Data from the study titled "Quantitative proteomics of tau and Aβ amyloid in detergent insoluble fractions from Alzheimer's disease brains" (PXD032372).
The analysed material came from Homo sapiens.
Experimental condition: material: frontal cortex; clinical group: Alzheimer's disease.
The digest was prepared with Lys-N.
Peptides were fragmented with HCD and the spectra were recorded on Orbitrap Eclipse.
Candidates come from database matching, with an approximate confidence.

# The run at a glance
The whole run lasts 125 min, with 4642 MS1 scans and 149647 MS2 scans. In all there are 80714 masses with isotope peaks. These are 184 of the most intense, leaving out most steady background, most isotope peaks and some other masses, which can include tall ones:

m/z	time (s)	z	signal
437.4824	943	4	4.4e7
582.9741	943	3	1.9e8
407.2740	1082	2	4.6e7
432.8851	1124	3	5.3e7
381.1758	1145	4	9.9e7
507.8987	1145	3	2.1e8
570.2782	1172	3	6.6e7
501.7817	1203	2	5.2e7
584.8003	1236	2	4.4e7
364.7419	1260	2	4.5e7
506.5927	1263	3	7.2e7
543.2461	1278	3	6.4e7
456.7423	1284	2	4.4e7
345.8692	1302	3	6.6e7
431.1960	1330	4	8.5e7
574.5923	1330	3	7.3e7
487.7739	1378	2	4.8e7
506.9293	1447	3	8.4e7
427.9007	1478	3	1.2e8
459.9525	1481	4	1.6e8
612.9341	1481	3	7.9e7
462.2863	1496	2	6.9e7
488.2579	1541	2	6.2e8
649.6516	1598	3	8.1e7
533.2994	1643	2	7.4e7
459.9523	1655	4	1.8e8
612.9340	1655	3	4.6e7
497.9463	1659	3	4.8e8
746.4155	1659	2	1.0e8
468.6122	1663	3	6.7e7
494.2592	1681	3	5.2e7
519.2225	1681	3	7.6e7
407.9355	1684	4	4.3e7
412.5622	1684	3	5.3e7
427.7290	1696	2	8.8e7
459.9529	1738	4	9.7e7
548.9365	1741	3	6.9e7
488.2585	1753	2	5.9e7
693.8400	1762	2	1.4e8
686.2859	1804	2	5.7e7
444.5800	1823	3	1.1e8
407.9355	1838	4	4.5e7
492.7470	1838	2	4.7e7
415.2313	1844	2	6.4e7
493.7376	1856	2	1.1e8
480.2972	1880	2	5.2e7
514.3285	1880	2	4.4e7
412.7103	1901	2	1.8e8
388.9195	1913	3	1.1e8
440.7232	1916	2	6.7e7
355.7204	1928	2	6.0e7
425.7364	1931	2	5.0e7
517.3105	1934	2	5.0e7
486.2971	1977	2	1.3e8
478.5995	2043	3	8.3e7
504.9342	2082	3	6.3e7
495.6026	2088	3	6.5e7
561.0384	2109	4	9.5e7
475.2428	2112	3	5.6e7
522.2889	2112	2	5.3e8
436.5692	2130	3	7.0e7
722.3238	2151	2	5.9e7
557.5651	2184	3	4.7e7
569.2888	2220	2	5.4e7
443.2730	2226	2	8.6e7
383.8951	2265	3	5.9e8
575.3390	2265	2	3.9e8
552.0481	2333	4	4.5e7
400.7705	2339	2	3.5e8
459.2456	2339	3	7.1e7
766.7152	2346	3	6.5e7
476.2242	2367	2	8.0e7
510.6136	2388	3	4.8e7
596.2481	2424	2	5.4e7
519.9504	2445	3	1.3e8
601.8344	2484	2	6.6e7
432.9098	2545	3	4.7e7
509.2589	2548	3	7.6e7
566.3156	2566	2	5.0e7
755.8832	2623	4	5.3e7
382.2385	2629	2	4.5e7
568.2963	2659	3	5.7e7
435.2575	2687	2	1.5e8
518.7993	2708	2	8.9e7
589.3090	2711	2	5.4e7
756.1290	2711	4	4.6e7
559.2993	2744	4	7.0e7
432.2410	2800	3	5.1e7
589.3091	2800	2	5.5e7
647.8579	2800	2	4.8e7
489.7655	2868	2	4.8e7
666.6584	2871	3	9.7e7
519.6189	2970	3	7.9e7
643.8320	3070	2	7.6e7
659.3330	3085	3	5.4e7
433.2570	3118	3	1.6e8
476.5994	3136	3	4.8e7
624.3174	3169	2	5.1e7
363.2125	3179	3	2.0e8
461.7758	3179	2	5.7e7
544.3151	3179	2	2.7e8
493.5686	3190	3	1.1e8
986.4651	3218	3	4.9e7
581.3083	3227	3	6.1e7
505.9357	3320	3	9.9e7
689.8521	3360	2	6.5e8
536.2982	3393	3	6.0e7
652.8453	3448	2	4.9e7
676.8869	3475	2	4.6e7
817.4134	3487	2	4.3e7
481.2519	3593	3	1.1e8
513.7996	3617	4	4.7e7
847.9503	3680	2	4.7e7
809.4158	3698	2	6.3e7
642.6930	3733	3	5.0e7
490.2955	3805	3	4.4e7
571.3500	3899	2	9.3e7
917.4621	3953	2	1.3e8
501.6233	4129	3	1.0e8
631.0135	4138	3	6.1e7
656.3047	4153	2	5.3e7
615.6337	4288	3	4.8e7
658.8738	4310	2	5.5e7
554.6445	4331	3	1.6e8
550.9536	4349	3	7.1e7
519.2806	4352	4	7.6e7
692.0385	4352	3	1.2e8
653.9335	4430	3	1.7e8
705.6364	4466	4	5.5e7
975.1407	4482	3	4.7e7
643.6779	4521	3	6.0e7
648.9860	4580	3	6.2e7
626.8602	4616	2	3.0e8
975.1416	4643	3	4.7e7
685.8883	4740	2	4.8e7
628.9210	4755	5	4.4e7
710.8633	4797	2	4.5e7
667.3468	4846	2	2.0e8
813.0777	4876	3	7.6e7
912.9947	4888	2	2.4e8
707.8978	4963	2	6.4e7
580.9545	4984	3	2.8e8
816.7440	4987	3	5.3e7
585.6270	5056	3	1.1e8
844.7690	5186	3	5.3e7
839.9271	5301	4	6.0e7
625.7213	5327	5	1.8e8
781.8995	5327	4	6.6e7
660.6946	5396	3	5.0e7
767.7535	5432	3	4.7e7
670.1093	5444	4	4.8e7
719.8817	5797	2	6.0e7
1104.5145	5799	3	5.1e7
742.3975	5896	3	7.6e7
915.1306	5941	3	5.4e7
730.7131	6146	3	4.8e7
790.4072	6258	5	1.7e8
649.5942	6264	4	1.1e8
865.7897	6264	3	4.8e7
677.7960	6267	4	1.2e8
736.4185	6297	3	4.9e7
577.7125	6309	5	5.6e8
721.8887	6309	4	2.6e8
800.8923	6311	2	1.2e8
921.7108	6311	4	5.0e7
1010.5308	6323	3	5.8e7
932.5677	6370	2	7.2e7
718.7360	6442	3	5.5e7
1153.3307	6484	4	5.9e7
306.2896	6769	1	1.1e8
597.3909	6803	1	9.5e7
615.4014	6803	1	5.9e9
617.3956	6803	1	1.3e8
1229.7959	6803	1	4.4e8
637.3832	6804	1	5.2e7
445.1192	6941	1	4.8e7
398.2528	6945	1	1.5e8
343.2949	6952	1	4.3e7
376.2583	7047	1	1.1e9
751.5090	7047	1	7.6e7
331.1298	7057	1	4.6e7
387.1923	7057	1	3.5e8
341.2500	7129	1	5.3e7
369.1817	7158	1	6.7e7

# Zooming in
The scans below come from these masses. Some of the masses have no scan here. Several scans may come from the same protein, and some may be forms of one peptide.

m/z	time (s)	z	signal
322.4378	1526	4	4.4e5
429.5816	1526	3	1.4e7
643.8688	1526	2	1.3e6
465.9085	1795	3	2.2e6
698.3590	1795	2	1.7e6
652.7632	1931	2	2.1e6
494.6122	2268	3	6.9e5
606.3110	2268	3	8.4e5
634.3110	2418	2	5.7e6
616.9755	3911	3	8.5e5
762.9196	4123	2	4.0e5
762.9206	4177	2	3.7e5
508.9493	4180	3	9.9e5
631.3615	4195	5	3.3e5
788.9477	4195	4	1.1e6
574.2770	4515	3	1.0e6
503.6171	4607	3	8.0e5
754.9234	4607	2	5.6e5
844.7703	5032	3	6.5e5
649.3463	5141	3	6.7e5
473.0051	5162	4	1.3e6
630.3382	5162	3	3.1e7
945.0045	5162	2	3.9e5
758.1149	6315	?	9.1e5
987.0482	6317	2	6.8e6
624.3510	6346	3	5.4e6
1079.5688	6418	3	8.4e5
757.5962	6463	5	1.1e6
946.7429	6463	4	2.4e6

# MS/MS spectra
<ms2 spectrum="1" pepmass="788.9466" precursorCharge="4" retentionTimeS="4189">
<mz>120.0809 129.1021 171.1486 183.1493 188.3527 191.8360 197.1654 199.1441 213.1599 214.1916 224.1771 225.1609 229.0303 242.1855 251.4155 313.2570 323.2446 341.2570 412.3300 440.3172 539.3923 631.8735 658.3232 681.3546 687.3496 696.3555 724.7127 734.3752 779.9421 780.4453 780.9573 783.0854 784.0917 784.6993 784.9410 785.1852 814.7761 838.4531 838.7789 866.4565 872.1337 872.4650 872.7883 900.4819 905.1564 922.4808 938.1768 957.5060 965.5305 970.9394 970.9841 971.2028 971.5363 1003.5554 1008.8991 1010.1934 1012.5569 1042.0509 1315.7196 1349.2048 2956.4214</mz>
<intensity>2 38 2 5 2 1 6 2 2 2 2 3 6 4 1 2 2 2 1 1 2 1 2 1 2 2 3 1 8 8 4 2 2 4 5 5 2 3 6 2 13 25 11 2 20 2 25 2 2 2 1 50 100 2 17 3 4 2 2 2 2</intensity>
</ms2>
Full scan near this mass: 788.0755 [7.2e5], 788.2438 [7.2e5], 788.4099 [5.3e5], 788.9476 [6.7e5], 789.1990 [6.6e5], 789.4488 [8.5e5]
Peak assignments: y13^2 at 779.9421; y21^3 at 814.7761; y22^3 +A at 838.4531; y23^3 +T at 872.1337; y24^3 +V at 905.1564; y25^3 +V at 938.1768; y26^3 +V at 971.2028; y27^3 +I at 1008.8991; b2 +KI at 242.1855; b3 +V at 341.2570; b4 +V at 440.3172; b5 +V at 539.3923; b2-18 at 224.1771; b2-17 at 225.1609; b3-18 at 323.2446; b12-17^2 at 631.8735; a2 at 214.1916; a3 at 313.2570; a4 at 412.3300; prec-17^4 at 784.6993; F immonium at 120.0809; y13^2 13C at 780.4453; y23^3 13C at 872.4650; y26^3 13C at 971.5363
Proposed peptide: KIVVVTAGVRQQEGESRLNLVQRNVNVF
Match confidence: good
Protein: L-lactate dehydrogenase B chain (LDHB, P07195)

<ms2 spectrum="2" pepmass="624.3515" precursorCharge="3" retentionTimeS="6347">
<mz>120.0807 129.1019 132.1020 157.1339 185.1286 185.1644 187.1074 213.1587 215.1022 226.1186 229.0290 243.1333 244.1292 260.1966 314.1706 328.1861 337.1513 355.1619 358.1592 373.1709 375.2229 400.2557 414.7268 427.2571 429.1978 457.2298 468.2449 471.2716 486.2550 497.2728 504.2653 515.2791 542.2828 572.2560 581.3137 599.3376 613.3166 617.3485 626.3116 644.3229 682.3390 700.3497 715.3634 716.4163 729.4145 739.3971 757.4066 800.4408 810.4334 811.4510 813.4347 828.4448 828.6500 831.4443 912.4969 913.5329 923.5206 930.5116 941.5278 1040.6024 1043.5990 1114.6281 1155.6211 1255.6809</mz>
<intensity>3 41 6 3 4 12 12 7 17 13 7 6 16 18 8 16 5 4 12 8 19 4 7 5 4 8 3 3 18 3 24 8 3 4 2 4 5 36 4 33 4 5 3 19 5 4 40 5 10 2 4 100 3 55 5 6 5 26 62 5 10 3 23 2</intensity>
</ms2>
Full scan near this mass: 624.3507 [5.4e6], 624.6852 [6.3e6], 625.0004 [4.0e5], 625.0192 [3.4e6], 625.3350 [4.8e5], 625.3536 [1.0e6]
Peak assignments: y1 +L at 132.1020; y2 +K at 260.1966; y3 +D at 375.2229; y4 +E at 504.2653; y5 +L at 617.3485; y6 +V at 716.4163; y7 +D at 831.4443; y8 +V at 930.5116; y9 +L at 1043.5990; y10 +A at 1114.6281; b4 at 400.2557; b5 +D at 515.2791; b6 +E at 644.3229; b7 +L at 757.4066; b8 +A at 828.4448; b8^2 at 414.7268; b9 +L at 941.5278; b9^2 at 471.2716; b10 +V at 1040.6024; b11 +D at 1155.6211; y4-18 at 486.2550; y5-18 at 599.3376; y7-18 at 813.4347; y8-18 at 912.4969; b5-18 at 497.2728; b6-18 at 626.3116; b7-18 at 739.3971; b8-18 at 810.4334; b9-18 at 923.5206; a7 at 729.4145; a9 at 913.5329; int LA-28 at 157.1339; int LA at 185.1286; int LV-28 at 185.1644; int VD-28 at 187.1074; int LV at 213.1587; int VD at 215.1022; int EL at 243.1333; int DK at 244.1292; int ELA at 314.1706; int LVD at 328.1861; int EDK-18 at 355.1619; int DEL at 358.1592; int EDK at 373.1709; int ELAL at 427.2571; int LADE at 429.1978; int DVLE at 457.2298
Proposed peptide: KSLADELALVDVLEDKL
Match confidence: firm
Protein: L-lactate dehydrogenase B chain (LDHB, P07195)

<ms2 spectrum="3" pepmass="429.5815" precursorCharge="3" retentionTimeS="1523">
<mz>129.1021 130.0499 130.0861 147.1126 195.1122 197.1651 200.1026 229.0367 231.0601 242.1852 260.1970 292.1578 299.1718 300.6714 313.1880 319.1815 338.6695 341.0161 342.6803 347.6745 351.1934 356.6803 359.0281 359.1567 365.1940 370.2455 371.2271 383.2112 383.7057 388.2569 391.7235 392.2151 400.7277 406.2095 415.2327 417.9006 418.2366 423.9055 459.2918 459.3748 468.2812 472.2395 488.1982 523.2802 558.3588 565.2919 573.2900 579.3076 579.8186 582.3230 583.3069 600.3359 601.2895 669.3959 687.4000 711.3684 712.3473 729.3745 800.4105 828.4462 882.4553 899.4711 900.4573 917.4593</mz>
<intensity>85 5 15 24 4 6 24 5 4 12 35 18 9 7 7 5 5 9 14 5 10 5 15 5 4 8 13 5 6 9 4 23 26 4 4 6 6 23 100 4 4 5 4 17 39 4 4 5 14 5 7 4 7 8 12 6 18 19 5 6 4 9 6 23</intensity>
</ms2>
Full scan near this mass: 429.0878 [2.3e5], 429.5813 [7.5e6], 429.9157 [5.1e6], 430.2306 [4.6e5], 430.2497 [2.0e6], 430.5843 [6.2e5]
Peak assignments: y1 +K at 147.1126; y2 +L at 260.1970; y3 +Q at 388.2569; y4 +A at 459.2918; y5 +V at 558.3588; y6 +E at 687.4000; y8 +DD at 917.4593; y9^2 +K at 523.2802; y10^2 +L at 579.8186; b2 +KL at 242.1852; b5 +KDD at 600.3359; b5^2 at 300.6714; b6 +E at 729.3745; b6^2 at 365.1940; b7 +V at 828.4462; b8 +A at 899.4711; y1-18 at 129.1021; y1-17 at 130.0861; y3-18 at 370.2455; y3-17 at 371.2271; y6-18 at 669.3959; b4-17 at 468.2812; b5-18 at 582.3230; b5-17 at 583.3069; b5-17^2 at 292.1578; b6-18 at 711.3684; b6-17 at 712.3473; b6-17^2 at 356.6803; b7-17^2 at 406.2095; b8-17 at 882.4553; prec-17^3 at 423.9055; int AQ at 200.1026; int DD at 231.0601; int VAQ at 299.1718; int AQL at 313.1880; int KDD at 359.1567; int LKDD at 472.2395; int KDDE at 488.1982
Proposed peptide: KLKDDEVAQLK
Match confidence: firm
Protein: L-lactate dehydrogenase B chain (LDHB, P07195)

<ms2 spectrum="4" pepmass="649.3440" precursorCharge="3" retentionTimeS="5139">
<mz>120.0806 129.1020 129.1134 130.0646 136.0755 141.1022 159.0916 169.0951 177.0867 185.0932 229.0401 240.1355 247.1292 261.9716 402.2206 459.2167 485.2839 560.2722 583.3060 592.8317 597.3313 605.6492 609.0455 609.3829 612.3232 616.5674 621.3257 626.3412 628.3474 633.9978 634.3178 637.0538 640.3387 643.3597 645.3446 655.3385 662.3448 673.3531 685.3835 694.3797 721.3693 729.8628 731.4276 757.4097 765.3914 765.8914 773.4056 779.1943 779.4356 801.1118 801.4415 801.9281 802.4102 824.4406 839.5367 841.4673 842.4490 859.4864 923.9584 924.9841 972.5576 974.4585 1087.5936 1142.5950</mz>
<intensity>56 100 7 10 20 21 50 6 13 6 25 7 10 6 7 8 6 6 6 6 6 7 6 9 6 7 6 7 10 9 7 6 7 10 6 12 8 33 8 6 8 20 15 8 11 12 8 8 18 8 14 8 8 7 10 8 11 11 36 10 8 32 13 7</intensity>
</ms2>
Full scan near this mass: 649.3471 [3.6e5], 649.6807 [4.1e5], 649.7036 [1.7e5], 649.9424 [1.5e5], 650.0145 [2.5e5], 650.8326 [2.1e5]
Peak assignments: y2 +DL at 247.1292; y6 at 731.4276; y7 +Q at 859.4864; y8 +I at 972.5576; y9 +D at 1087.5936; b4 at 459.2167; b5 +T at 560.2722; b6 +L at 673.3531; b8 +WD at 974.4585; b12^2 at 729.8628; y7-18 at 841.4673; y7-17 at 842.4490; y10-18^2 at 628.3474; y11-17^2 at 685.3835; b6-18 at 655.3385; W immonium at 159.0916
Proposed peptide: KSAD(+57.02)TLWDIQKDLKDL
Match confidence: tentative
Could also be: (+57.02)-KSADTLWDIQKDLKDL (speculative)
The peaks do not settle the modification site.
Protein: L-lactate dehydrogenase B chain (LDHB, P07195), if the peptide is right

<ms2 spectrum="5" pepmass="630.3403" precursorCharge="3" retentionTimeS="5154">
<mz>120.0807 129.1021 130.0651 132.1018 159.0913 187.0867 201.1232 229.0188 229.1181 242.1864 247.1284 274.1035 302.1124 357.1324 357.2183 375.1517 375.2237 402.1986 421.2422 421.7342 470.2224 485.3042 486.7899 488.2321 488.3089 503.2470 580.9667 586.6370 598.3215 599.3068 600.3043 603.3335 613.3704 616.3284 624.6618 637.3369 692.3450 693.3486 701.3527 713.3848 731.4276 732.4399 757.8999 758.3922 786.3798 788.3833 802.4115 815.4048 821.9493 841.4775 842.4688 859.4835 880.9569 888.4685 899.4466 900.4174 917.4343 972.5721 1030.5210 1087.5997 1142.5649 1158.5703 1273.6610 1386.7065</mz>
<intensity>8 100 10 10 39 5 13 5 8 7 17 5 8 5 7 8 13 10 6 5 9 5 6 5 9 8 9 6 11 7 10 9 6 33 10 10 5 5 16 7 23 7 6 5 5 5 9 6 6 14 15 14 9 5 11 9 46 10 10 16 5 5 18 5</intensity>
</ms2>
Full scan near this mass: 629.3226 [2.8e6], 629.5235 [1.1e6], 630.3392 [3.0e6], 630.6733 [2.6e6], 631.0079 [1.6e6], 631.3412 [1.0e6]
Peak assignments: y1 +L at 132.1018; y2 +D at 247.1284; y3 +K at 375.2237; y4 +L at 488.3089; y5 +D at 603.3335; y6 +K at 731.4276; y7 +Q at 859.4835; y8 +I at 972.5721; y8^2 at 486.7899; y9 +D at 1087.5997; y10^2 +W at 637.3369; y15^2 at 880.9569; b4 at 402.1986; b5 +T at 503.2470; b6 +L at 616.3284; b7 +W at 802.4115; b8 +D at 917.4343; b9 +I at 1030.5210; b10 +Q at 1158.5703; b12^2 +KD at 701.3527; b13^2 +L at 757.8999; b14^2 +K at 821.9493; y2-18 at 229.1181; y3-18 at 357.2183; y7-18 at 841.4775; y7-17 at 842.4688; y7-18^2 at 421.2422; y7-17^2 at 421.7342; b6-18 at 598.3215; b6-17 at 599.3068; b8-17 at 900.4174; b12-18^2 at 692.3450; prec-17^3 at 624.6618; int LK at 242.1864; int SAD at 274.1035; int WD at 302.1124; int SADT at 375.1517; int KDLK at 485.3042; W immonium at 159.0913
Proposed peptide: KSADTLWDIQKDLKDL
Match confidence: firm
Protein: L-lactate dehydrogenase B chain (LDHB, P07195)

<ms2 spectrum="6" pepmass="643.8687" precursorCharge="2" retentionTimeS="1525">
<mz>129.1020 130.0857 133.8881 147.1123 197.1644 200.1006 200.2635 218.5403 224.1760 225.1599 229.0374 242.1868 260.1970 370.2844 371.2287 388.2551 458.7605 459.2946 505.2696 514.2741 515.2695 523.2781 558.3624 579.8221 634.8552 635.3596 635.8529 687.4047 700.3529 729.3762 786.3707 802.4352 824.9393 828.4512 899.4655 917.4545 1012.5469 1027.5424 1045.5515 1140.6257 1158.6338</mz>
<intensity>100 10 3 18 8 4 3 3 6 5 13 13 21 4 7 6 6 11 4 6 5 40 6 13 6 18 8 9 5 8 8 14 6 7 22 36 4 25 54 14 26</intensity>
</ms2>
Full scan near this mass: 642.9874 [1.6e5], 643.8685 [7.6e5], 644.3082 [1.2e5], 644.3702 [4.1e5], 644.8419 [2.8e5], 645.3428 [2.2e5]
The same neutral mass as scan 3, at another charge and at about the same time. Recurring here: scan 3's y2, y3, y4, y5, y6, y8, y9^2 and y10^2.
Peak assignments: y1 +K at 147.1123; y2 +L at 260.1970; y3 +Q at 388.2551; y4 +A at 459.2946; y5 +V at 558.3624; y6 +E at 687.4047; y7 +D at 802.4352; y8 +D at 917.4545; y9 +K at 1045.5515; y9^2 at 523.2781; y10 +L at 1158.6338; y10^2 at 579.8221; b2 +KL at 242.1868; b3 +K at 370.2844; b6 +DDE at 729.3762; b7 +V at 828.4512; b9 +AQ at 1027.5424; b9^2 at 514.2741; b10 +L at 1140.6257; y1-18 at 129.1020; y1-17 at 130.0857; y3-17 at 371.2287; b2-18 at 224.1760; b2-17 at 225.1599; b9-18^2 at 505.2696; prec-18^2 at 634.8552; prec-17^2 at 635.3596
Proposed peptide: KLKDDEVAQLK
Match confidence: firm
Protein: L-lactate dehydrogenase B chain (LDHB, P07195)

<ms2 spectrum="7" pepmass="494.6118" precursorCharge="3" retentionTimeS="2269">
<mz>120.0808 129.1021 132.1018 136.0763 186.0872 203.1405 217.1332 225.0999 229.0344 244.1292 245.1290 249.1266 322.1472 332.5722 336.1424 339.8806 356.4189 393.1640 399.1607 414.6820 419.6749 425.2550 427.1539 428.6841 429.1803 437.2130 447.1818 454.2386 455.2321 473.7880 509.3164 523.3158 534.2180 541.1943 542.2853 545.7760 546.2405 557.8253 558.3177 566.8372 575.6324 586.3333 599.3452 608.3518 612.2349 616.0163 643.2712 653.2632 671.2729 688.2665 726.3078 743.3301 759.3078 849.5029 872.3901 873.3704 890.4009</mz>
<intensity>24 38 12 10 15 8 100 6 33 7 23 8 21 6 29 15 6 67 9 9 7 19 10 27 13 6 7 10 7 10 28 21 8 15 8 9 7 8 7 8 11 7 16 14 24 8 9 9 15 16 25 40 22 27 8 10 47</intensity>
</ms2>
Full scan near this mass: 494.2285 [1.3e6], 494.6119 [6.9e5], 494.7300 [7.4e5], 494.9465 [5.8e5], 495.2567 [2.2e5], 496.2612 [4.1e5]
Peak assignments: y2 +MV at 249.1266; y4 +ST at 437.2130; b7 at 849.5029; b7^2 at 425.2550; b8^2 +P at 473.7880; b9^2 +V at 523.3158; b10^2 +S at 566.8372; b10-18^2 at 557.8253; b10-17^2 at 558.3177; b11-18^2 at 608.3518
Proposed peptide: KNLSRIHPVSTMV
Match confidence: good
Protein: L-lactate dehydrogenase B chain (LDHB, P07195)

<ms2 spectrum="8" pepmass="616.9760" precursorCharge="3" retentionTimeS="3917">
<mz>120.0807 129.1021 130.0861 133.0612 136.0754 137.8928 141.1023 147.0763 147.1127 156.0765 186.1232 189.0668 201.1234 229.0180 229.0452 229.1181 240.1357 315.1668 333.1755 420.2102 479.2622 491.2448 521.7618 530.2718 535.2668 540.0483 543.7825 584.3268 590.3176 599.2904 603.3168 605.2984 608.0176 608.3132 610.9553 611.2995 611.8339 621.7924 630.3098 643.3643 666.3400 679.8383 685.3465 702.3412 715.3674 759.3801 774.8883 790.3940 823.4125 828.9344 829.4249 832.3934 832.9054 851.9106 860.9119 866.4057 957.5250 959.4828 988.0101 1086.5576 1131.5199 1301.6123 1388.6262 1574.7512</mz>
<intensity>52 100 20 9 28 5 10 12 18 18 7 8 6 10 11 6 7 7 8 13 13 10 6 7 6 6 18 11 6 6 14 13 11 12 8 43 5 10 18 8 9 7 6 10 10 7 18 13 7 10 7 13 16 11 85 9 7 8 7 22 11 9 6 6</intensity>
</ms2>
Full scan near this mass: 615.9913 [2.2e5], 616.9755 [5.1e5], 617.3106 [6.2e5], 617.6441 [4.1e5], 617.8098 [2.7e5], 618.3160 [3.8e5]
Peak assignments: y1 +K at 147.1127; y3 +GE at 333.1755; y4 +S at 420.2102; y5 +A at 491.2448; y6 +V at 590.3176; y8 +AE at 790.3940; y11^2 +RYL at 611.8339; y13^2 +YY at 774.8883; y14^2 +D at 832.3934; y15^2 +G at 860.9119; b2 +KG at 186.1232; b8^2 at 530.2718; b10^2 +AE at 630.3098; b11^2 +V at 679.8383; b12^2 +A at 715.3674; b15^2 +SGE at 851.9106; y1-18 at 129.1021; y1-17 at 130.0861; y3-18 at 315.1668; y7-17 at 702.3412; y11-17^2 at 603.3168; y14-18^2 at 823.4125; b8-17^2 at 521.7618; b10-17^2 at 621.7924; prec-17^3 at 611.2995; int EV-28 at 201.1234; int EV at 229.1181; Y immonium at 136.0754
Proposed peptide: KGDYYRYLAEVASGEK
Match confidence: firm
Protein: 14-3-3 protein eta (YWHAH, Q04917)

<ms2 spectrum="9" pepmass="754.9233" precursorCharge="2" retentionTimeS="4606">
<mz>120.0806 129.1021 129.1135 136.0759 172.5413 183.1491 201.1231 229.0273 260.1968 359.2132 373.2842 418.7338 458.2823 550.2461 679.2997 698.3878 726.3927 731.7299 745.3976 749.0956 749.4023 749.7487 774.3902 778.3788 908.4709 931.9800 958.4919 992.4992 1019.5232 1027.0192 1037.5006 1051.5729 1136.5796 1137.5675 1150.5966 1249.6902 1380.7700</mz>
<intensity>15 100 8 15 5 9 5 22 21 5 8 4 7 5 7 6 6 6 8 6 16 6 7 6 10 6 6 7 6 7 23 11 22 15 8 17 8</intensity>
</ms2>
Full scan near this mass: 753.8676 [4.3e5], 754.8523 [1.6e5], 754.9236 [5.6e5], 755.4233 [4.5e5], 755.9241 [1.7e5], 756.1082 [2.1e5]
Peak assignments: y2 +KL at 260.1968; y3 +I at 373.2842; y9 at 1051.5729; y11 +VV at 1249.6902; y12 +M at 1380.7700; b3 +KMV at 359.2132; b4 +V at 458.2823; b7 +ESA at 745.3976; b8 +Y at 908.4709; b9 +E at 1037.5006; b10 +V at 1136.5796; Y immonium at 136.0759
Proposed peptide: KMVVESAYEVIKL
Match confidence: firm
Protein: L-lactate dehydrogenase B chain (LDHB, P07195)

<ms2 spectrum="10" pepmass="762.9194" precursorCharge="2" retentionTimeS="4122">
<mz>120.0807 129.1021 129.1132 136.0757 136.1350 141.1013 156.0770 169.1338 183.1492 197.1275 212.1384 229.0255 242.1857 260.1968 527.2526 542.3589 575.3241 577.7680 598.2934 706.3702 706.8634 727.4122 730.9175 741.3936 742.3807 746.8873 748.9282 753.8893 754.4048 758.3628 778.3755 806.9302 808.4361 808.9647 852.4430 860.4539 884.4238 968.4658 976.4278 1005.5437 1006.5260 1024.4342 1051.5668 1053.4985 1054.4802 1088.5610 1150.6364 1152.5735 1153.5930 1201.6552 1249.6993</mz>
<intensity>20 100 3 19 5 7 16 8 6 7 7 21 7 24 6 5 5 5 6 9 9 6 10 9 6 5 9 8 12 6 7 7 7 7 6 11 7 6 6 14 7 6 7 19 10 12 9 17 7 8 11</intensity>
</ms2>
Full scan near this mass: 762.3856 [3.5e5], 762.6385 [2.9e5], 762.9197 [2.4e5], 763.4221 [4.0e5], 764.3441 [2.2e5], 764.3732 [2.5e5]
Compared with scan 9, this peptide measures about 15.99 Da heavier. Recurring here: scan 9's y2, y9 and y11. Moved by the same mass: scan 9's b9 to 1053.4985, b10 to 1152.5735.
Peak assignments: y2 +KL at 260.1968; y9 at 1051.5668; y10 +V at 1150.6364; y11 +V at 1249.6993; b9 at 1053.4985; b9^2 at 527.2526; b10 +V at 1152.5735; y2-18 at 242.1857; b2-64 at 212.1384; b8-64 at 860.4539; b10-64 at 1088.5610; b11-64 at 1201.6552; prec-64^2 at 730.9175; prec-17^2 at 754.4048; Y immonium at 136.0757
Proposed peptide: KM(+15.99)VVESAYEVIKL
Match confidence: firm
Protein: L-lactate dehydrogenase B chain (LDHB, P07195)

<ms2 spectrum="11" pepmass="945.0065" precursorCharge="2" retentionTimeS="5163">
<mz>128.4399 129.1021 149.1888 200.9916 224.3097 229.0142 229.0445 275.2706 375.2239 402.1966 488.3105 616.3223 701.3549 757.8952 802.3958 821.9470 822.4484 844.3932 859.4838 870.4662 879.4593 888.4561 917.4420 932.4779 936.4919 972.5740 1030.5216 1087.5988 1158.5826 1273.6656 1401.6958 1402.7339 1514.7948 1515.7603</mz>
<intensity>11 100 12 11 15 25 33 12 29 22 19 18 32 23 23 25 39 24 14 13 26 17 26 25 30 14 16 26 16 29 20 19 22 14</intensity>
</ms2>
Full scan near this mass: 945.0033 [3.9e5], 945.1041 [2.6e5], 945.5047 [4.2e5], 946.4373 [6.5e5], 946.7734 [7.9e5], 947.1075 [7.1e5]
Same neutral mass as scan 5, in a different charge state and at about the same time. Shared peaks include scan 5's b12^2, b13^2, b14^2, y3, y4, y7, y8 and y9.
Peak assignments: y3 +KDL at 375.2239; y4 +L at 488.3105; y7 +QKD at 859.4838; y8 +I at 972.5740; y9 +D at 1087.5988; y10 +W at 1273.6656; b4 at 402.1966; b6 +TL at 616.3223; b7 +W at 802.3958; b8 +D at 917.4420; b9 +I at 1030.5216; b10 +Q at 1158.5826; b12 +KD at 1401.6958; b12^2 at 701.3549; b13 +L at 1514.7948; b13^2 at 757.8952; b14^2 +K at 821.9470; b15^2 +D at 879.4593; b15-18^2 at 870.4662; prec-17^2 at 936.4919; b14^2 13C at 822.4484
Proposed peptide: KSADTLWDIQKDLKDL
Match confidence: firm
Protein: L-lactate dehydrogenase B chain (LDHB, P07195)

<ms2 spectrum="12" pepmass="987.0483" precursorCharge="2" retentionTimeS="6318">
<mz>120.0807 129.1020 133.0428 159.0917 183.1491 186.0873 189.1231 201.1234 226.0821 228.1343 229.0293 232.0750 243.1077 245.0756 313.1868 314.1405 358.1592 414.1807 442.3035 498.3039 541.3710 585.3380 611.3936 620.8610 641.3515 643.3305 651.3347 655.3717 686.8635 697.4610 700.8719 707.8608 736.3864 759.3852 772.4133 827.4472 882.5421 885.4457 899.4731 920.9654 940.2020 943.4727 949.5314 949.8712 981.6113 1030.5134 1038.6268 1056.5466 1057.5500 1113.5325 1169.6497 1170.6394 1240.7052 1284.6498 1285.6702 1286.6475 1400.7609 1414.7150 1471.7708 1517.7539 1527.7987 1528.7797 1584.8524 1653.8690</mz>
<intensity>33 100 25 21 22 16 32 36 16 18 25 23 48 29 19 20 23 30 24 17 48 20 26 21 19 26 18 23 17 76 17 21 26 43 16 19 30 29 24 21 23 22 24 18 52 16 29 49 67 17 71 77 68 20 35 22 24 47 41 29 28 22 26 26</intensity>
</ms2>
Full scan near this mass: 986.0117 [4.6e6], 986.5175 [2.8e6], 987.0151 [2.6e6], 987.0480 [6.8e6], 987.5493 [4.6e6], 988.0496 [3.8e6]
Peak assignments: y2 +LG at 189.1231; b4 at 442.3035; b5 +V at 541.3710; b7 +GV at 697.4610; b9 +GQ at 882.5421; b10 +V at 981.6113; b11 +G at 1038.6268; b12^2 +M at 585.3380; b13 +A at 1240.7052; b13^2 at 620.8610; b14^2 +C(+57.02) at 700.8719; b15 +A at 1471.7708; b15^2 at 736.3864; b16 +I at 1584.8524; b19^2 +SIL at 949.5314; y15-18 at 1414.7150; b17-18 at 1653.8690; b17-18^2 at 827.4472; int VGVG at 313.1868; C(cam) immonium at 133.0428
Proposed peptide: KITVVGVGQVGMAC(+57.02)AISILG
Match confidence: firm
Protein: L-lactate dehydrogenase B chain (LDHB, P07195)

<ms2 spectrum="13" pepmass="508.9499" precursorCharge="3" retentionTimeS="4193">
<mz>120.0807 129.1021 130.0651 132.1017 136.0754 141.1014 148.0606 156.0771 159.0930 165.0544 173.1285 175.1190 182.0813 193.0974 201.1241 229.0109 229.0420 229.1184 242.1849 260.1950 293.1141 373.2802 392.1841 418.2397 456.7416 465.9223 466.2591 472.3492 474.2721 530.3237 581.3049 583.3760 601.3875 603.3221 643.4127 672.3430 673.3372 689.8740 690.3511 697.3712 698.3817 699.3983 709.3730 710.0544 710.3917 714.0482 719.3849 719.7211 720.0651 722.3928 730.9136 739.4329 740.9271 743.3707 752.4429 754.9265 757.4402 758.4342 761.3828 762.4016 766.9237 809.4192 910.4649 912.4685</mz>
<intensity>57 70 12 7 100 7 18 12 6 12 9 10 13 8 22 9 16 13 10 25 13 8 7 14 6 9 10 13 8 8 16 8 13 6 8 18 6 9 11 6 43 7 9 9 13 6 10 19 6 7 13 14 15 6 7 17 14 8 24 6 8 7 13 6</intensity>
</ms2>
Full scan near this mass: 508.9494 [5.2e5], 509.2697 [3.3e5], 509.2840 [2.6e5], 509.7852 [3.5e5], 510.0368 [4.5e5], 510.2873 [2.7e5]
Compared with scan 9, the neutral mass is about 16.00 Da heavier. The peaks in common include that scan's y2 and y3. Shifted by that mass: scan 9's b4 to 474.2721, b7 to 761.3828.
Peak assignments: y1 +L at 132.1017; y2 +K at 260.1950; y3 +I at 373.2802; y4 +V at 472.3492; y5 +E at 601.3875; b4 at 474.2721; b5 +E at 603.3221; b6 +S at 690.3511; b7 +A at 761.3828; b12^2 at 697.3712; y2-18 at 242.1849; y5-18 at 583.3760; y12-18^2 at 689.8740; b6-18 at 672.3430; b7-18 at 743.3707; Y immonium at 136.0754
Proposed peptide: KM(+15.99)VVESAYEVIKL
Match confidence: firm
Protein: L-lactate dehydrogenase B chain (LDHB, P07195)

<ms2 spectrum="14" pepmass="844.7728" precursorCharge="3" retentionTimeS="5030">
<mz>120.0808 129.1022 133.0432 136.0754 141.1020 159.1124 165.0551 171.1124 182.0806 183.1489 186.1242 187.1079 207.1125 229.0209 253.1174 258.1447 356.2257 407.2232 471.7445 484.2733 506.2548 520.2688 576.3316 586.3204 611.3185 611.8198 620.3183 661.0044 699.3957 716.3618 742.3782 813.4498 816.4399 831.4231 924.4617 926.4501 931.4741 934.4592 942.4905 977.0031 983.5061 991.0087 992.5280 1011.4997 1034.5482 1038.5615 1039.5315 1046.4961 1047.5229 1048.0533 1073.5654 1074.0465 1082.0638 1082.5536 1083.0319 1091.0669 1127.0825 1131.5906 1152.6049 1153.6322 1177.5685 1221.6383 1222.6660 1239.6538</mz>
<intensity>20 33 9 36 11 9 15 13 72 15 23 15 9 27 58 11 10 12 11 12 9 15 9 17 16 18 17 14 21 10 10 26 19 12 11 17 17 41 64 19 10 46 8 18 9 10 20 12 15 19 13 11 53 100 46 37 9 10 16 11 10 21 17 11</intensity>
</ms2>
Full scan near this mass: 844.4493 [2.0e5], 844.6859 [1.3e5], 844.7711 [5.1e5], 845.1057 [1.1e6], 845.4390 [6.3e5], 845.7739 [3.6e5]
Peak assignments: y1 +Y at 182.0806; y2 +A at 253.1174; b3 +K(+57.02)AV at 356.2257; b5 +TE at 586.3204; b6 +L at 699.3957; b7 +N at 813.4498; b7^2 at 407.2232; b8 +E at 942.4905; b8^2 at 471.7445; b9 +P at 1039.5315; b9^2 at 520.2688; b10 +L at 1152.6049; b11 +S at 1239.6538; b16^2 at 934.4592; b17^2 +L at 991.0087; b19^2 +LS at 1091.0669; b2-18^2 at 120.0808; b8-18 at 924.4617; b11-18 at 1221.6383; b11-18^2 at 611.3185; b11-17^2 at 611.8198; b19-18^2 at 1082.0638; b19-17^2 at 1082.5536; b20-18^2 at 1131.5906; int SV-28 at 159.1124; int AV at 171.1124; int SV at 187.1079; int SVA at 258.1447; Y immonium at 136.0754
Proposed peptide: K(+57.02)AVTELNEPLSNEDRNLLSVAY
Match confidence: tentative
Could also be: (+57.02)-KAVTELNEPLSNEDRNLLSVAY (speculative); KAVTE(+57.02)LNEPLSNEDRNLLSVAY (speculative)
The peaks do not settle the modification site.
Protein: 14-3-3 protein eta (YWHAH, Q04917), if the peptide is right

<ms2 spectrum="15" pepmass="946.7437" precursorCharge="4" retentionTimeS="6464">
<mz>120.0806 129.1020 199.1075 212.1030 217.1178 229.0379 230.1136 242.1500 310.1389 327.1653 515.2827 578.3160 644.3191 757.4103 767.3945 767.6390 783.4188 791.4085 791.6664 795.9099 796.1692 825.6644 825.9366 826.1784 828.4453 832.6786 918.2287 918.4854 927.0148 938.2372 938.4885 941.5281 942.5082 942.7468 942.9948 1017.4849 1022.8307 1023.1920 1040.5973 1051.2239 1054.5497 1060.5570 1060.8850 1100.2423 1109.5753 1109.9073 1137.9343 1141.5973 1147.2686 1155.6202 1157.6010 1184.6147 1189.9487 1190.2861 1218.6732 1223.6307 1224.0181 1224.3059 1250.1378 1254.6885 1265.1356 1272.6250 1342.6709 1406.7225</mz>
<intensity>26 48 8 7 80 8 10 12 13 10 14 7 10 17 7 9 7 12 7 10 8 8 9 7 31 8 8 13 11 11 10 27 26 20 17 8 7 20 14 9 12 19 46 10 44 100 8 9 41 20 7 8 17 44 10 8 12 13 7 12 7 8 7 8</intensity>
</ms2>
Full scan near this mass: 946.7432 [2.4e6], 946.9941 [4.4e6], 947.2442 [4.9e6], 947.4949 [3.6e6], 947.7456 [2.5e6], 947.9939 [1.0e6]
Relative to scan 2, this peptide measures about 1912.91 Da heavier. Shared peaks include scan 2's b5, b6, b7, b8, b9, b10 and b11.
Peak assignments: y2 +TP at 217.1178; y32^3 at 1190.2861; b5 at 515.2827; b6 +E at 644.3191; b7 +L at 757.4103; b8 +A at 828.4453; b9 +L at 941.5281; b10 +V at 1040.5973; b11 +D at 1155.6202; b11^2 at 578.3160; b12 +V at 1254.6885; b17^2 at 927.0148; b29^3 at 1060.5570; b30^3 +F at 1109.5753; b31^3 +L at 1147.2686; b32^3 +Q at 1189.9487; b33^3 +T at 1223.6307; y3-18 at 327.1653; b2-17 at 199.1075; int QT-18 at 212.1030; int QT at 230.1136; int LQ at 242.1500; F immonium at 120.0806; b29^3 13C at 1060.8850; b30^3 13C at 1109.9073
Proposed peptide: KSLADELALVDVLEDKLKGEMMDLQHGSLFLQTP
Match confidence: good
Protein: L-lactate dehydrogenase B chain (LDHB, P07195)

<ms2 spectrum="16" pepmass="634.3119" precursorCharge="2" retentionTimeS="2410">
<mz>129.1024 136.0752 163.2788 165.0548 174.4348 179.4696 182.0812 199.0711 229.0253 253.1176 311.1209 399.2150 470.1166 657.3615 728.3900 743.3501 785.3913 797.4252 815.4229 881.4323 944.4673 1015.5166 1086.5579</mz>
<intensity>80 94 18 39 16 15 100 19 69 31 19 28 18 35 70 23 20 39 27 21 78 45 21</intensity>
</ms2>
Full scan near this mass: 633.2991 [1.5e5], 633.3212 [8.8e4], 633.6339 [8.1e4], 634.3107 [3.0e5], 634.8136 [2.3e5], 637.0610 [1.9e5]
Peak assignments: y1 +Y at 182.0812; y2 +A at 253.1176; b6 at 657.3615; b7 +A at 728.3900; b8 +S at 815.4229; b9 +E at 944.4673; b10 +A at 1015.5166; b11 +A at 1086.5579; b8-18 at 797.4252; b8-18^2 at 399.2150; Y immonium at 136.0752
Proposed peptide: KNSVVEASEAAY
Match confidence: firm
Protein: 14-3-3 protein eta (YWHAH, Q04917)

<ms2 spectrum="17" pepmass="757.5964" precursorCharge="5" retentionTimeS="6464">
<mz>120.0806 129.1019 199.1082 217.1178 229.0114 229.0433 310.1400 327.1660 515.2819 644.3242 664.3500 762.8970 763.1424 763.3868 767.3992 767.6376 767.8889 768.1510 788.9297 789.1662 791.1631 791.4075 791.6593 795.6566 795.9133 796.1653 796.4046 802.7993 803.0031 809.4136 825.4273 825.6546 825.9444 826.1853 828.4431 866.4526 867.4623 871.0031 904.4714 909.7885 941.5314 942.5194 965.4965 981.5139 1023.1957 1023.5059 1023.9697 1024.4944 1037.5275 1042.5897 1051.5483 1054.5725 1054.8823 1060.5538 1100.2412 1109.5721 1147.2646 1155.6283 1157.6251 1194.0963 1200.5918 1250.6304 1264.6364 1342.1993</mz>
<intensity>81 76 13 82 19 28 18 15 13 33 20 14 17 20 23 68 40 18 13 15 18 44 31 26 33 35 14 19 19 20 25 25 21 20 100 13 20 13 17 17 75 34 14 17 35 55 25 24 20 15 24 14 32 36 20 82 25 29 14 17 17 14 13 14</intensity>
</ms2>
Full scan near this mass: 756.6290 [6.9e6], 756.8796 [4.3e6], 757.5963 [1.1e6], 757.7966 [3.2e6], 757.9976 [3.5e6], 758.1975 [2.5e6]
Same neutral mass as scan 15, at another charge and at about the same time. The peaks in common include scan 15's b6, b8, b9, b11, b29^3, b30^3, b31^3 and y2.
Peak assignments: y2 +TP at 217.1178; y20^3 at 763.3868; b5 at 515.2819; b6 +E at 644.3242; b8 +LA at 828.4431; b9 +L at 941.5314; b11 +VD at 1155.6283; b29^3 at 1060.5538; b30^3 +F at 1109.5721; b31^3 +L at 1147.2646; y3-18 at 327.1660; y9-18 at 981.5139; y21-17^2 at 1200.5918; b2-17 at 199.1082; F immonium at 120.0806
Proposed peptide: KSLADELALVDVLEDKLKGEMMDLQHGSLFLQTP
Match confidence: good
Protein: L-lactate dehydrogenase B chain (LDHB, P07195)

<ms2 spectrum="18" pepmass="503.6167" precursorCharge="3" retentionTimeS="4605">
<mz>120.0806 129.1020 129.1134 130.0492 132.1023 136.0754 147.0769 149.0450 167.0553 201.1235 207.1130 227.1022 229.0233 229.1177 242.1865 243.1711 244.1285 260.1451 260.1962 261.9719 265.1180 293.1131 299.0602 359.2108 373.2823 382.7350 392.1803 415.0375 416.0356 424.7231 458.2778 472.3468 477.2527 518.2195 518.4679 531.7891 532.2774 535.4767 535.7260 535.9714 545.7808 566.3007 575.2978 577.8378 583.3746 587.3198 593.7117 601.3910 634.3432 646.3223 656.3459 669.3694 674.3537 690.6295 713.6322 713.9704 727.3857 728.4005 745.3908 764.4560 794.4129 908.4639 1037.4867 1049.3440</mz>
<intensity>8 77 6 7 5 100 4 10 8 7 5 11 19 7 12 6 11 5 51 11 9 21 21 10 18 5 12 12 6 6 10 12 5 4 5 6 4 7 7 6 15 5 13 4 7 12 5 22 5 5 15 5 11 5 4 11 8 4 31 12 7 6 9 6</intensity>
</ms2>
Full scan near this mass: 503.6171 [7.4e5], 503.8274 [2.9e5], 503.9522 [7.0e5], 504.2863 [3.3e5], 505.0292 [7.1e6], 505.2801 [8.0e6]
The same neutral mass as scan 9, at another charge and at about the same time. Recurring here: scan 9's b3, b4, b7, b8, b9, y2 and y3.
Peak assignments: y1 +L at 132.1023; y2 +K at 260.1962; y3 +I at 373.2823; y4 +V at 472.3468; y5 +E at 601.3910; y6 +Y at 764.4560; y6^2 at 382.7350; b2 +KM at 260.1451; b3 +V at 359.2108; b4 +V at 458.2778; b5 +E at 587.3198; b6 +S at 674.3537; b7 +A at 745.3908; b8 +Y at 908.4639; b9 +E at 1037.4867; y2-18 at 242.1865; y2-17 at 243.1711; y5-18 at 583.3746; b6-18 at 656.3459; b7-18 at 727.3857; int VE-28 at 201.1235; int VE at 229.1177; int YE-28 at 265.1180; int YE at 293.1131; int YEV at 392.1803; Y immonium at 136.0754
Proposed peptide: KMVVESAYEVIKL
Match confidence: firm
Protein: L-lactate dehydrogenase B chain (LDHB, P07195)

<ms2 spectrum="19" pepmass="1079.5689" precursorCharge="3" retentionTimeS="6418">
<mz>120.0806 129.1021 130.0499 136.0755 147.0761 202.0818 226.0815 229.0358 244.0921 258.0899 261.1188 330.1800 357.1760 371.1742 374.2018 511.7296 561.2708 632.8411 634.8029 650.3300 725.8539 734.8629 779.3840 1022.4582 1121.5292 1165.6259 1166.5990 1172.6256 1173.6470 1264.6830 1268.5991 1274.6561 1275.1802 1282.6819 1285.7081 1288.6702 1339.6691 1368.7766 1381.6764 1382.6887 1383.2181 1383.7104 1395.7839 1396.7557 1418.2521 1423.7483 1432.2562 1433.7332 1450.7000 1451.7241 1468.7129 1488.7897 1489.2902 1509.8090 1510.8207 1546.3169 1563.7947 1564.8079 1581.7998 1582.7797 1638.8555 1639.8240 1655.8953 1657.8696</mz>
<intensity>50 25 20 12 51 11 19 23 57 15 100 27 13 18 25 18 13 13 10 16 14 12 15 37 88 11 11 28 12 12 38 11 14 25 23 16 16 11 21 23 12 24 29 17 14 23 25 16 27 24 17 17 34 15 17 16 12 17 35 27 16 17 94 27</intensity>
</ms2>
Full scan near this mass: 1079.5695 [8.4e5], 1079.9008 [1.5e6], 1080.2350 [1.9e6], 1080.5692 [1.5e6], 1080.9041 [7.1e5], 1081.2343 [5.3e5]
Peak assignments: y1 +Q at 147.0761; y2 +N at 261.1188; y3 +I at 374.2018; y11 at 1172.6256; y12 +L at 1285.7081; y15 +PC(+57.02)I at 1655.8953; b6 at 650.3300; b7 +E at 779.3840; b9 +NE at 1022.4582; b9^2 at 511.7296; b10 +V at 1121.5292; b10^2 at 561.2708; b11 +F at 1268.5991; b11^2 at 634.8029; b12 +L at 1381.6764; b13 +S at 1468.7129; b13^2 at 734.8629; b14 +L at 1581.7998; b23^2 at 1288.6702; b25^2 +TS at 1382.6887; b26^2 +V at 1432.2562; b27^2 +I at 1488.7897; y1-17 at 130.0499; y2-17 at 244.0921; y3-17 at 357.1760; y15-17 at 1638.8555; b13-18 at 1450.7000; b13-18^2 at 725.8539; b14-18 at 1563.7947; b26-17^2 at 1423.7483; int PC(+57.02) at 258.0899; int LPC(+57.02) at 371.1742; F immonium at 120.0806; Y immonium at 136.0755; b27^2 13C at 1489.2902; b14-18 13C at 1564.8079
Proposed peptide: KGMYGIENEVFLSLPC(+57.02)ILNARGLTSVINQ
Match confidence: firm
Protein: L-lactate dehydrogenase B chain (LDHB, P07195)

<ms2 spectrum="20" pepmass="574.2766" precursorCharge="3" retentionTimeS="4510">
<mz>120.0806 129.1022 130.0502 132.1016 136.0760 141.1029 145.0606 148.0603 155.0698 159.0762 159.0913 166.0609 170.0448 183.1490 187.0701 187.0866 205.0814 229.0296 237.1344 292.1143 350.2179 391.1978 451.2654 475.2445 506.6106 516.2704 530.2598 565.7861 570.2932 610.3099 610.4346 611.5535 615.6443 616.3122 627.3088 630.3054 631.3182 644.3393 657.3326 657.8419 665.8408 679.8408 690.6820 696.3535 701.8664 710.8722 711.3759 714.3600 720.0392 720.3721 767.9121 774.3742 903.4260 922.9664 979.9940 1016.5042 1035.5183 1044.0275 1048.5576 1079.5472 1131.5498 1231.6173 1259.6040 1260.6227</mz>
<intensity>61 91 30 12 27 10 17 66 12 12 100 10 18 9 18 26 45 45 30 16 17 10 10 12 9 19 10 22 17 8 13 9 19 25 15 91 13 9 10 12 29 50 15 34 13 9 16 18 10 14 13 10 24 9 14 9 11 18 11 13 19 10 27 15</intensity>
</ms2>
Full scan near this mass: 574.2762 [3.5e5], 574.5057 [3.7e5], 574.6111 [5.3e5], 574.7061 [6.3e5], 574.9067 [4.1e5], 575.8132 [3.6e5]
Relative to scan 8, this peptide measures about 128.10 Da lighter. The peaks in common include scan 8's b10^2 and b11^2. Moved by the same mass: scan 8's y3 to 205.0814 (y2 here), y4 to 292.1143 (y3 here).
Peak assignments: y1 +E at 148.0603; y2 +G at 205.0814; y3 +S at 292.1143; b9^2 at 565.7861; b10 +E at 1259.6040; b10^2 at 630.3054; b11^2 +V at 679.8408; y1-18 at 130.0502; y2-18 at 187.0701; a10 at 1231.6173; Y immonium at 136.0760
Proposed peptide: KGDYYRYLAEVASGE
Match confidence: firm
Protein: 14-3-3 protein eta (YWHAH, Q04917)

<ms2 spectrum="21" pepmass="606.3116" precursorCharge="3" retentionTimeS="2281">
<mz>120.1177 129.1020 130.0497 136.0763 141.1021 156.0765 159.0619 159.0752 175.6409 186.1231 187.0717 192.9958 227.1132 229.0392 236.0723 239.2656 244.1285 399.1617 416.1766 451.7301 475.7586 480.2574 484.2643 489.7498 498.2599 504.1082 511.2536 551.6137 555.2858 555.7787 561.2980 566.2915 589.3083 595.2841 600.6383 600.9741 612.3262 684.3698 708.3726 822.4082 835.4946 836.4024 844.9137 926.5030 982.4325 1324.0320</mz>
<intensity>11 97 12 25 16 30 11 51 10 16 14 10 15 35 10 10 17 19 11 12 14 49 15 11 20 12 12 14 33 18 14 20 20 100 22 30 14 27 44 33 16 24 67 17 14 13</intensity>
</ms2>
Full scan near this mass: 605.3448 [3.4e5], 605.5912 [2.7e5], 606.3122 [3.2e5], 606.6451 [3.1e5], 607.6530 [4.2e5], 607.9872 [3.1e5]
Peak assignments: y4 at 480.2574; y5 +D at 595.2841; y6 +L at 708.3726; y7 +N at 822.4082; y8 +C(+57.02) at 982.4325; y15^2 at 844.9137; b8 at 835.4946; b9^2 +C(+57.02) at 498.2599; b10^2 +N at 555.2858; y15-17^2 at 836.4024; b9-17^2 at 489.7498; prec-17^3 at 600.6383; prec-17^3 13C at 600.9741
Proposed peptide: KHRVIGSGC(+57.02)NLDSARF
Match confidence: good
Protein: L-lactate dehydrogenase B chain (LDHB, P07195)

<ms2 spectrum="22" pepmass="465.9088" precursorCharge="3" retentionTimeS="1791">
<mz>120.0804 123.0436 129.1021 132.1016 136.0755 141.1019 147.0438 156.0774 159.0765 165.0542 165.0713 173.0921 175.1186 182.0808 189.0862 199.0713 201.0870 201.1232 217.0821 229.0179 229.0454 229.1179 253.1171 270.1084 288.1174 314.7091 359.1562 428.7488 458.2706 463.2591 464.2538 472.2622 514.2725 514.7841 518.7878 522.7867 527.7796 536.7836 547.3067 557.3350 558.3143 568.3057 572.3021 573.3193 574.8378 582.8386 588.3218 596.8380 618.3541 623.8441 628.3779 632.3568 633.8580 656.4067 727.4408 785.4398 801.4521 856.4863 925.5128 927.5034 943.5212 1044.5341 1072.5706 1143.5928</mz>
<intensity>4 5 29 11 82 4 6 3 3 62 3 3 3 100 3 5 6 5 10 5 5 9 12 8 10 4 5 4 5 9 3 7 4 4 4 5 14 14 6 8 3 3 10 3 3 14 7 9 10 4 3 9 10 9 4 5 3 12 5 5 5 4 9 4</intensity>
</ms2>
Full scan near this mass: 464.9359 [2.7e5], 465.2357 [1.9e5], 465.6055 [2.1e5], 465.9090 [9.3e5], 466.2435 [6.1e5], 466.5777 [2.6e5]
Against scan 16, the neutral mass is about 128.10 Da heavier. Shared peaks include scan 16's y1 and y2. Moved by the same mass: scan 16's b7 to 856.4863 (b8 here), b8 to 943.5212 (b9 here), b9 to 1072.5706 (b10 here), b10 to 1143.5928 (b11 here).
Peak assignments: y1 +Y at 182.0808; y2 +A at 253.1171; b2^2 +KK at 129.1021; b4 +NS at 458.2706; b5 +V at 557.3350; b6 +V at 656.4067; b8 +EA at 856.4863; b8^2 at 428.7488; b9 +S at 943.5212; b9^2 at 472.2622; b10 +E at 1072.5706; b10^2 at 536.7836; b11 +A at 1143.5928; b11^2 at 572.3021; b9-18 at 925.5128; b9-18^2 at 463.2591; b10-18^2 at 527.7796; int AS at 159.0765; int EA-28 at 173.0921; int SE-28 at 189.0862; int SE-18 at 199.0713; int EA at 201.0870; int VE-28 at 201.1232; int SE at 217.0821; int VE at 229.1179; int EAS-18 at 270.1084; int EAS at 288.1174; int ASEA at 359.1562; Y immonium at 136.0755
Proposed peptide: KKNSVVEASEAAY
Match confidence: firm
Protein: 14-3-3 protein eta (YWHAH, Q04917)

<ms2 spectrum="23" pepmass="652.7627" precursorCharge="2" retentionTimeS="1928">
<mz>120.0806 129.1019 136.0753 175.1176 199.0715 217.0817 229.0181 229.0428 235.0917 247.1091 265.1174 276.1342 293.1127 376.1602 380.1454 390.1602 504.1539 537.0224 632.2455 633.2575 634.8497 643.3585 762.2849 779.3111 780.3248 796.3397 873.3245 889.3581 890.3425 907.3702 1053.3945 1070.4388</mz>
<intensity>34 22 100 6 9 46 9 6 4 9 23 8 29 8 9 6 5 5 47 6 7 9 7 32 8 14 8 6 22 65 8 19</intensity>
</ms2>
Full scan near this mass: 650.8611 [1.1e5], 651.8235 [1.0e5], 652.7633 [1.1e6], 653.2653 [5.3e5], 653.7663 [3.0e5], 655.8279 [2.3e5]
Peak assignments: y2 +ES at 235.0917; b5 at 632.2455; b6 +F at 779.3111; b6^2 at 390.1602; b7 +Q at 907.3702; b8 +Y at 1070.4388; y2-18 at 217.0817; y3-18 at 380.1454; b6-17 at 762.2849; b7-18 at 889.3581; b7-17 at 890.3425; int YE-28 at 265.1174; int FQ at 276.1342; int YE at 293.1127; F immonium at 120.0806; Y immonium at 136.0753
Proposed peptide: KNC(+57.02)NDFQYES
Match confidence: good
Protein: 14-3-3 protein eta (YWHAH, Q04917)

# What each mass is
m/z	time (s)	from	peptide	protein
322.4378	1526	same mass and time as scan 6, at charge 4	KLKDDEVAQLK	LDHB
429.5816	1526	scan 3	KLKDDEVAQLK	LDHB
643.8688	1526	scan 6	KLKDDEVAQLK	LDHB
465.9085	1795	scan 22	KKNSVVEASEAAY	YWHAH
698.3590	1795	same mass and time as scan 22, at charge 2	KKNSVVEASEAAY	YWHAH
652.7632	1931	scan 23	KNC(+57.02)NDFQYES	YWHAH
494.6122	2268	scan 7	KNLSRIHPVSTMV	LDHB
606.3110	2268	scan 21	KHRVIGSGC(+57.02)NLDSARF	LDHB
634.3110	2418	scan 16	KNSVVEASEAAY	YWHAH
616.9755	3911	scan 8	KGDYYRYLAEVASGEK	YWHAH
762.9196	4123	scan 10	KM(+15.99)VVESAYEVIKL	LDHB
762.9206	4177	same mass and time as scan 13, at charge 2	KM(+15.99)VVESAYEVIKL	LDHB
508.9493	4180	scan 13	KM(+15.99)VVESAYEVIKL	LDHB
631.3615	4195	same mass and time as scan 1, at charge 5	KIVVVTAGVRQQEGESRLNLVQRNVNVF	LDHB
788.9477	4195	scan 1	KIVVVTAGVRQQEGESRLNLVQRNVNVF	LDHB
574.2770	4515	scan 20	KGDYYRYLAEVASGE	YWHAH
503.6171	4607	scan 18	KMVVESAYEVIKL	LDHB
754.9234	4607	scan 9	KMVVESAYEVIKL	LDHB
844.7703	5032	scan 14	K(+57.02)AVTELNEPLSNEDRNLLSVAY (uncertain)	YWHAH, if the peptide is right
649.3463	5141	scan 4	KSAD(+57.02)TLWDIQKDLKDL (only a guess)	LDHB, if the peptide is right
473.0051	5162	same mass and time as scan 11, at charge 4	KSADTLWDIQKDLKDL	LDHB
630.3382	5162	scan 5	KSADTLWDIQKDLKDL	LDHB
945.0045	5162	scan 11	KSADTLWDIQKDLKDL	LDHB
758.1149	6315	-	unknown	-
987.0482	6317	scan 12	KITVVGVGQVGMAC(+57.02)AISILG	LDHB
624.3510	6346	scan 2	KSLADELALVDVLEDKL	LDHB
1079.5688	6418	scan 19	KGMYGIENEVFLSLPC(+57.02)ILNARGLTSVINQ	LDHB
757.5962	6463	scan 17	KSLADELALVDVLEDKLKGEMMDLQHGSLFLQTP	LDHB
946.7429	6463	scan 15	KSLADELALVDVLEDKLKGEMMDLQHGSLFLQTP	LDHB

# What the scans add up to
- Scans 1, 2, 3, 5, 6, 7, 9, 10, 11, 12, 13, 15, 17, 18, 19 and 21: 10 peptides of L-lactate dehydrogenase B chain (LDHB, P07195). These scans cover residues 23-76, 91-118, 156-171, 233-245 and 266-334 of its 334 residues. Scan 4 may belong here too.
- Scans 8, 16, 20, 22 and 23: 5 peptides of 14-3-3 protein eta (YWHAH, Q04917). These scans cover residues 110-119 and 127-154 of its 246 residues. Scan 14 may belong here too.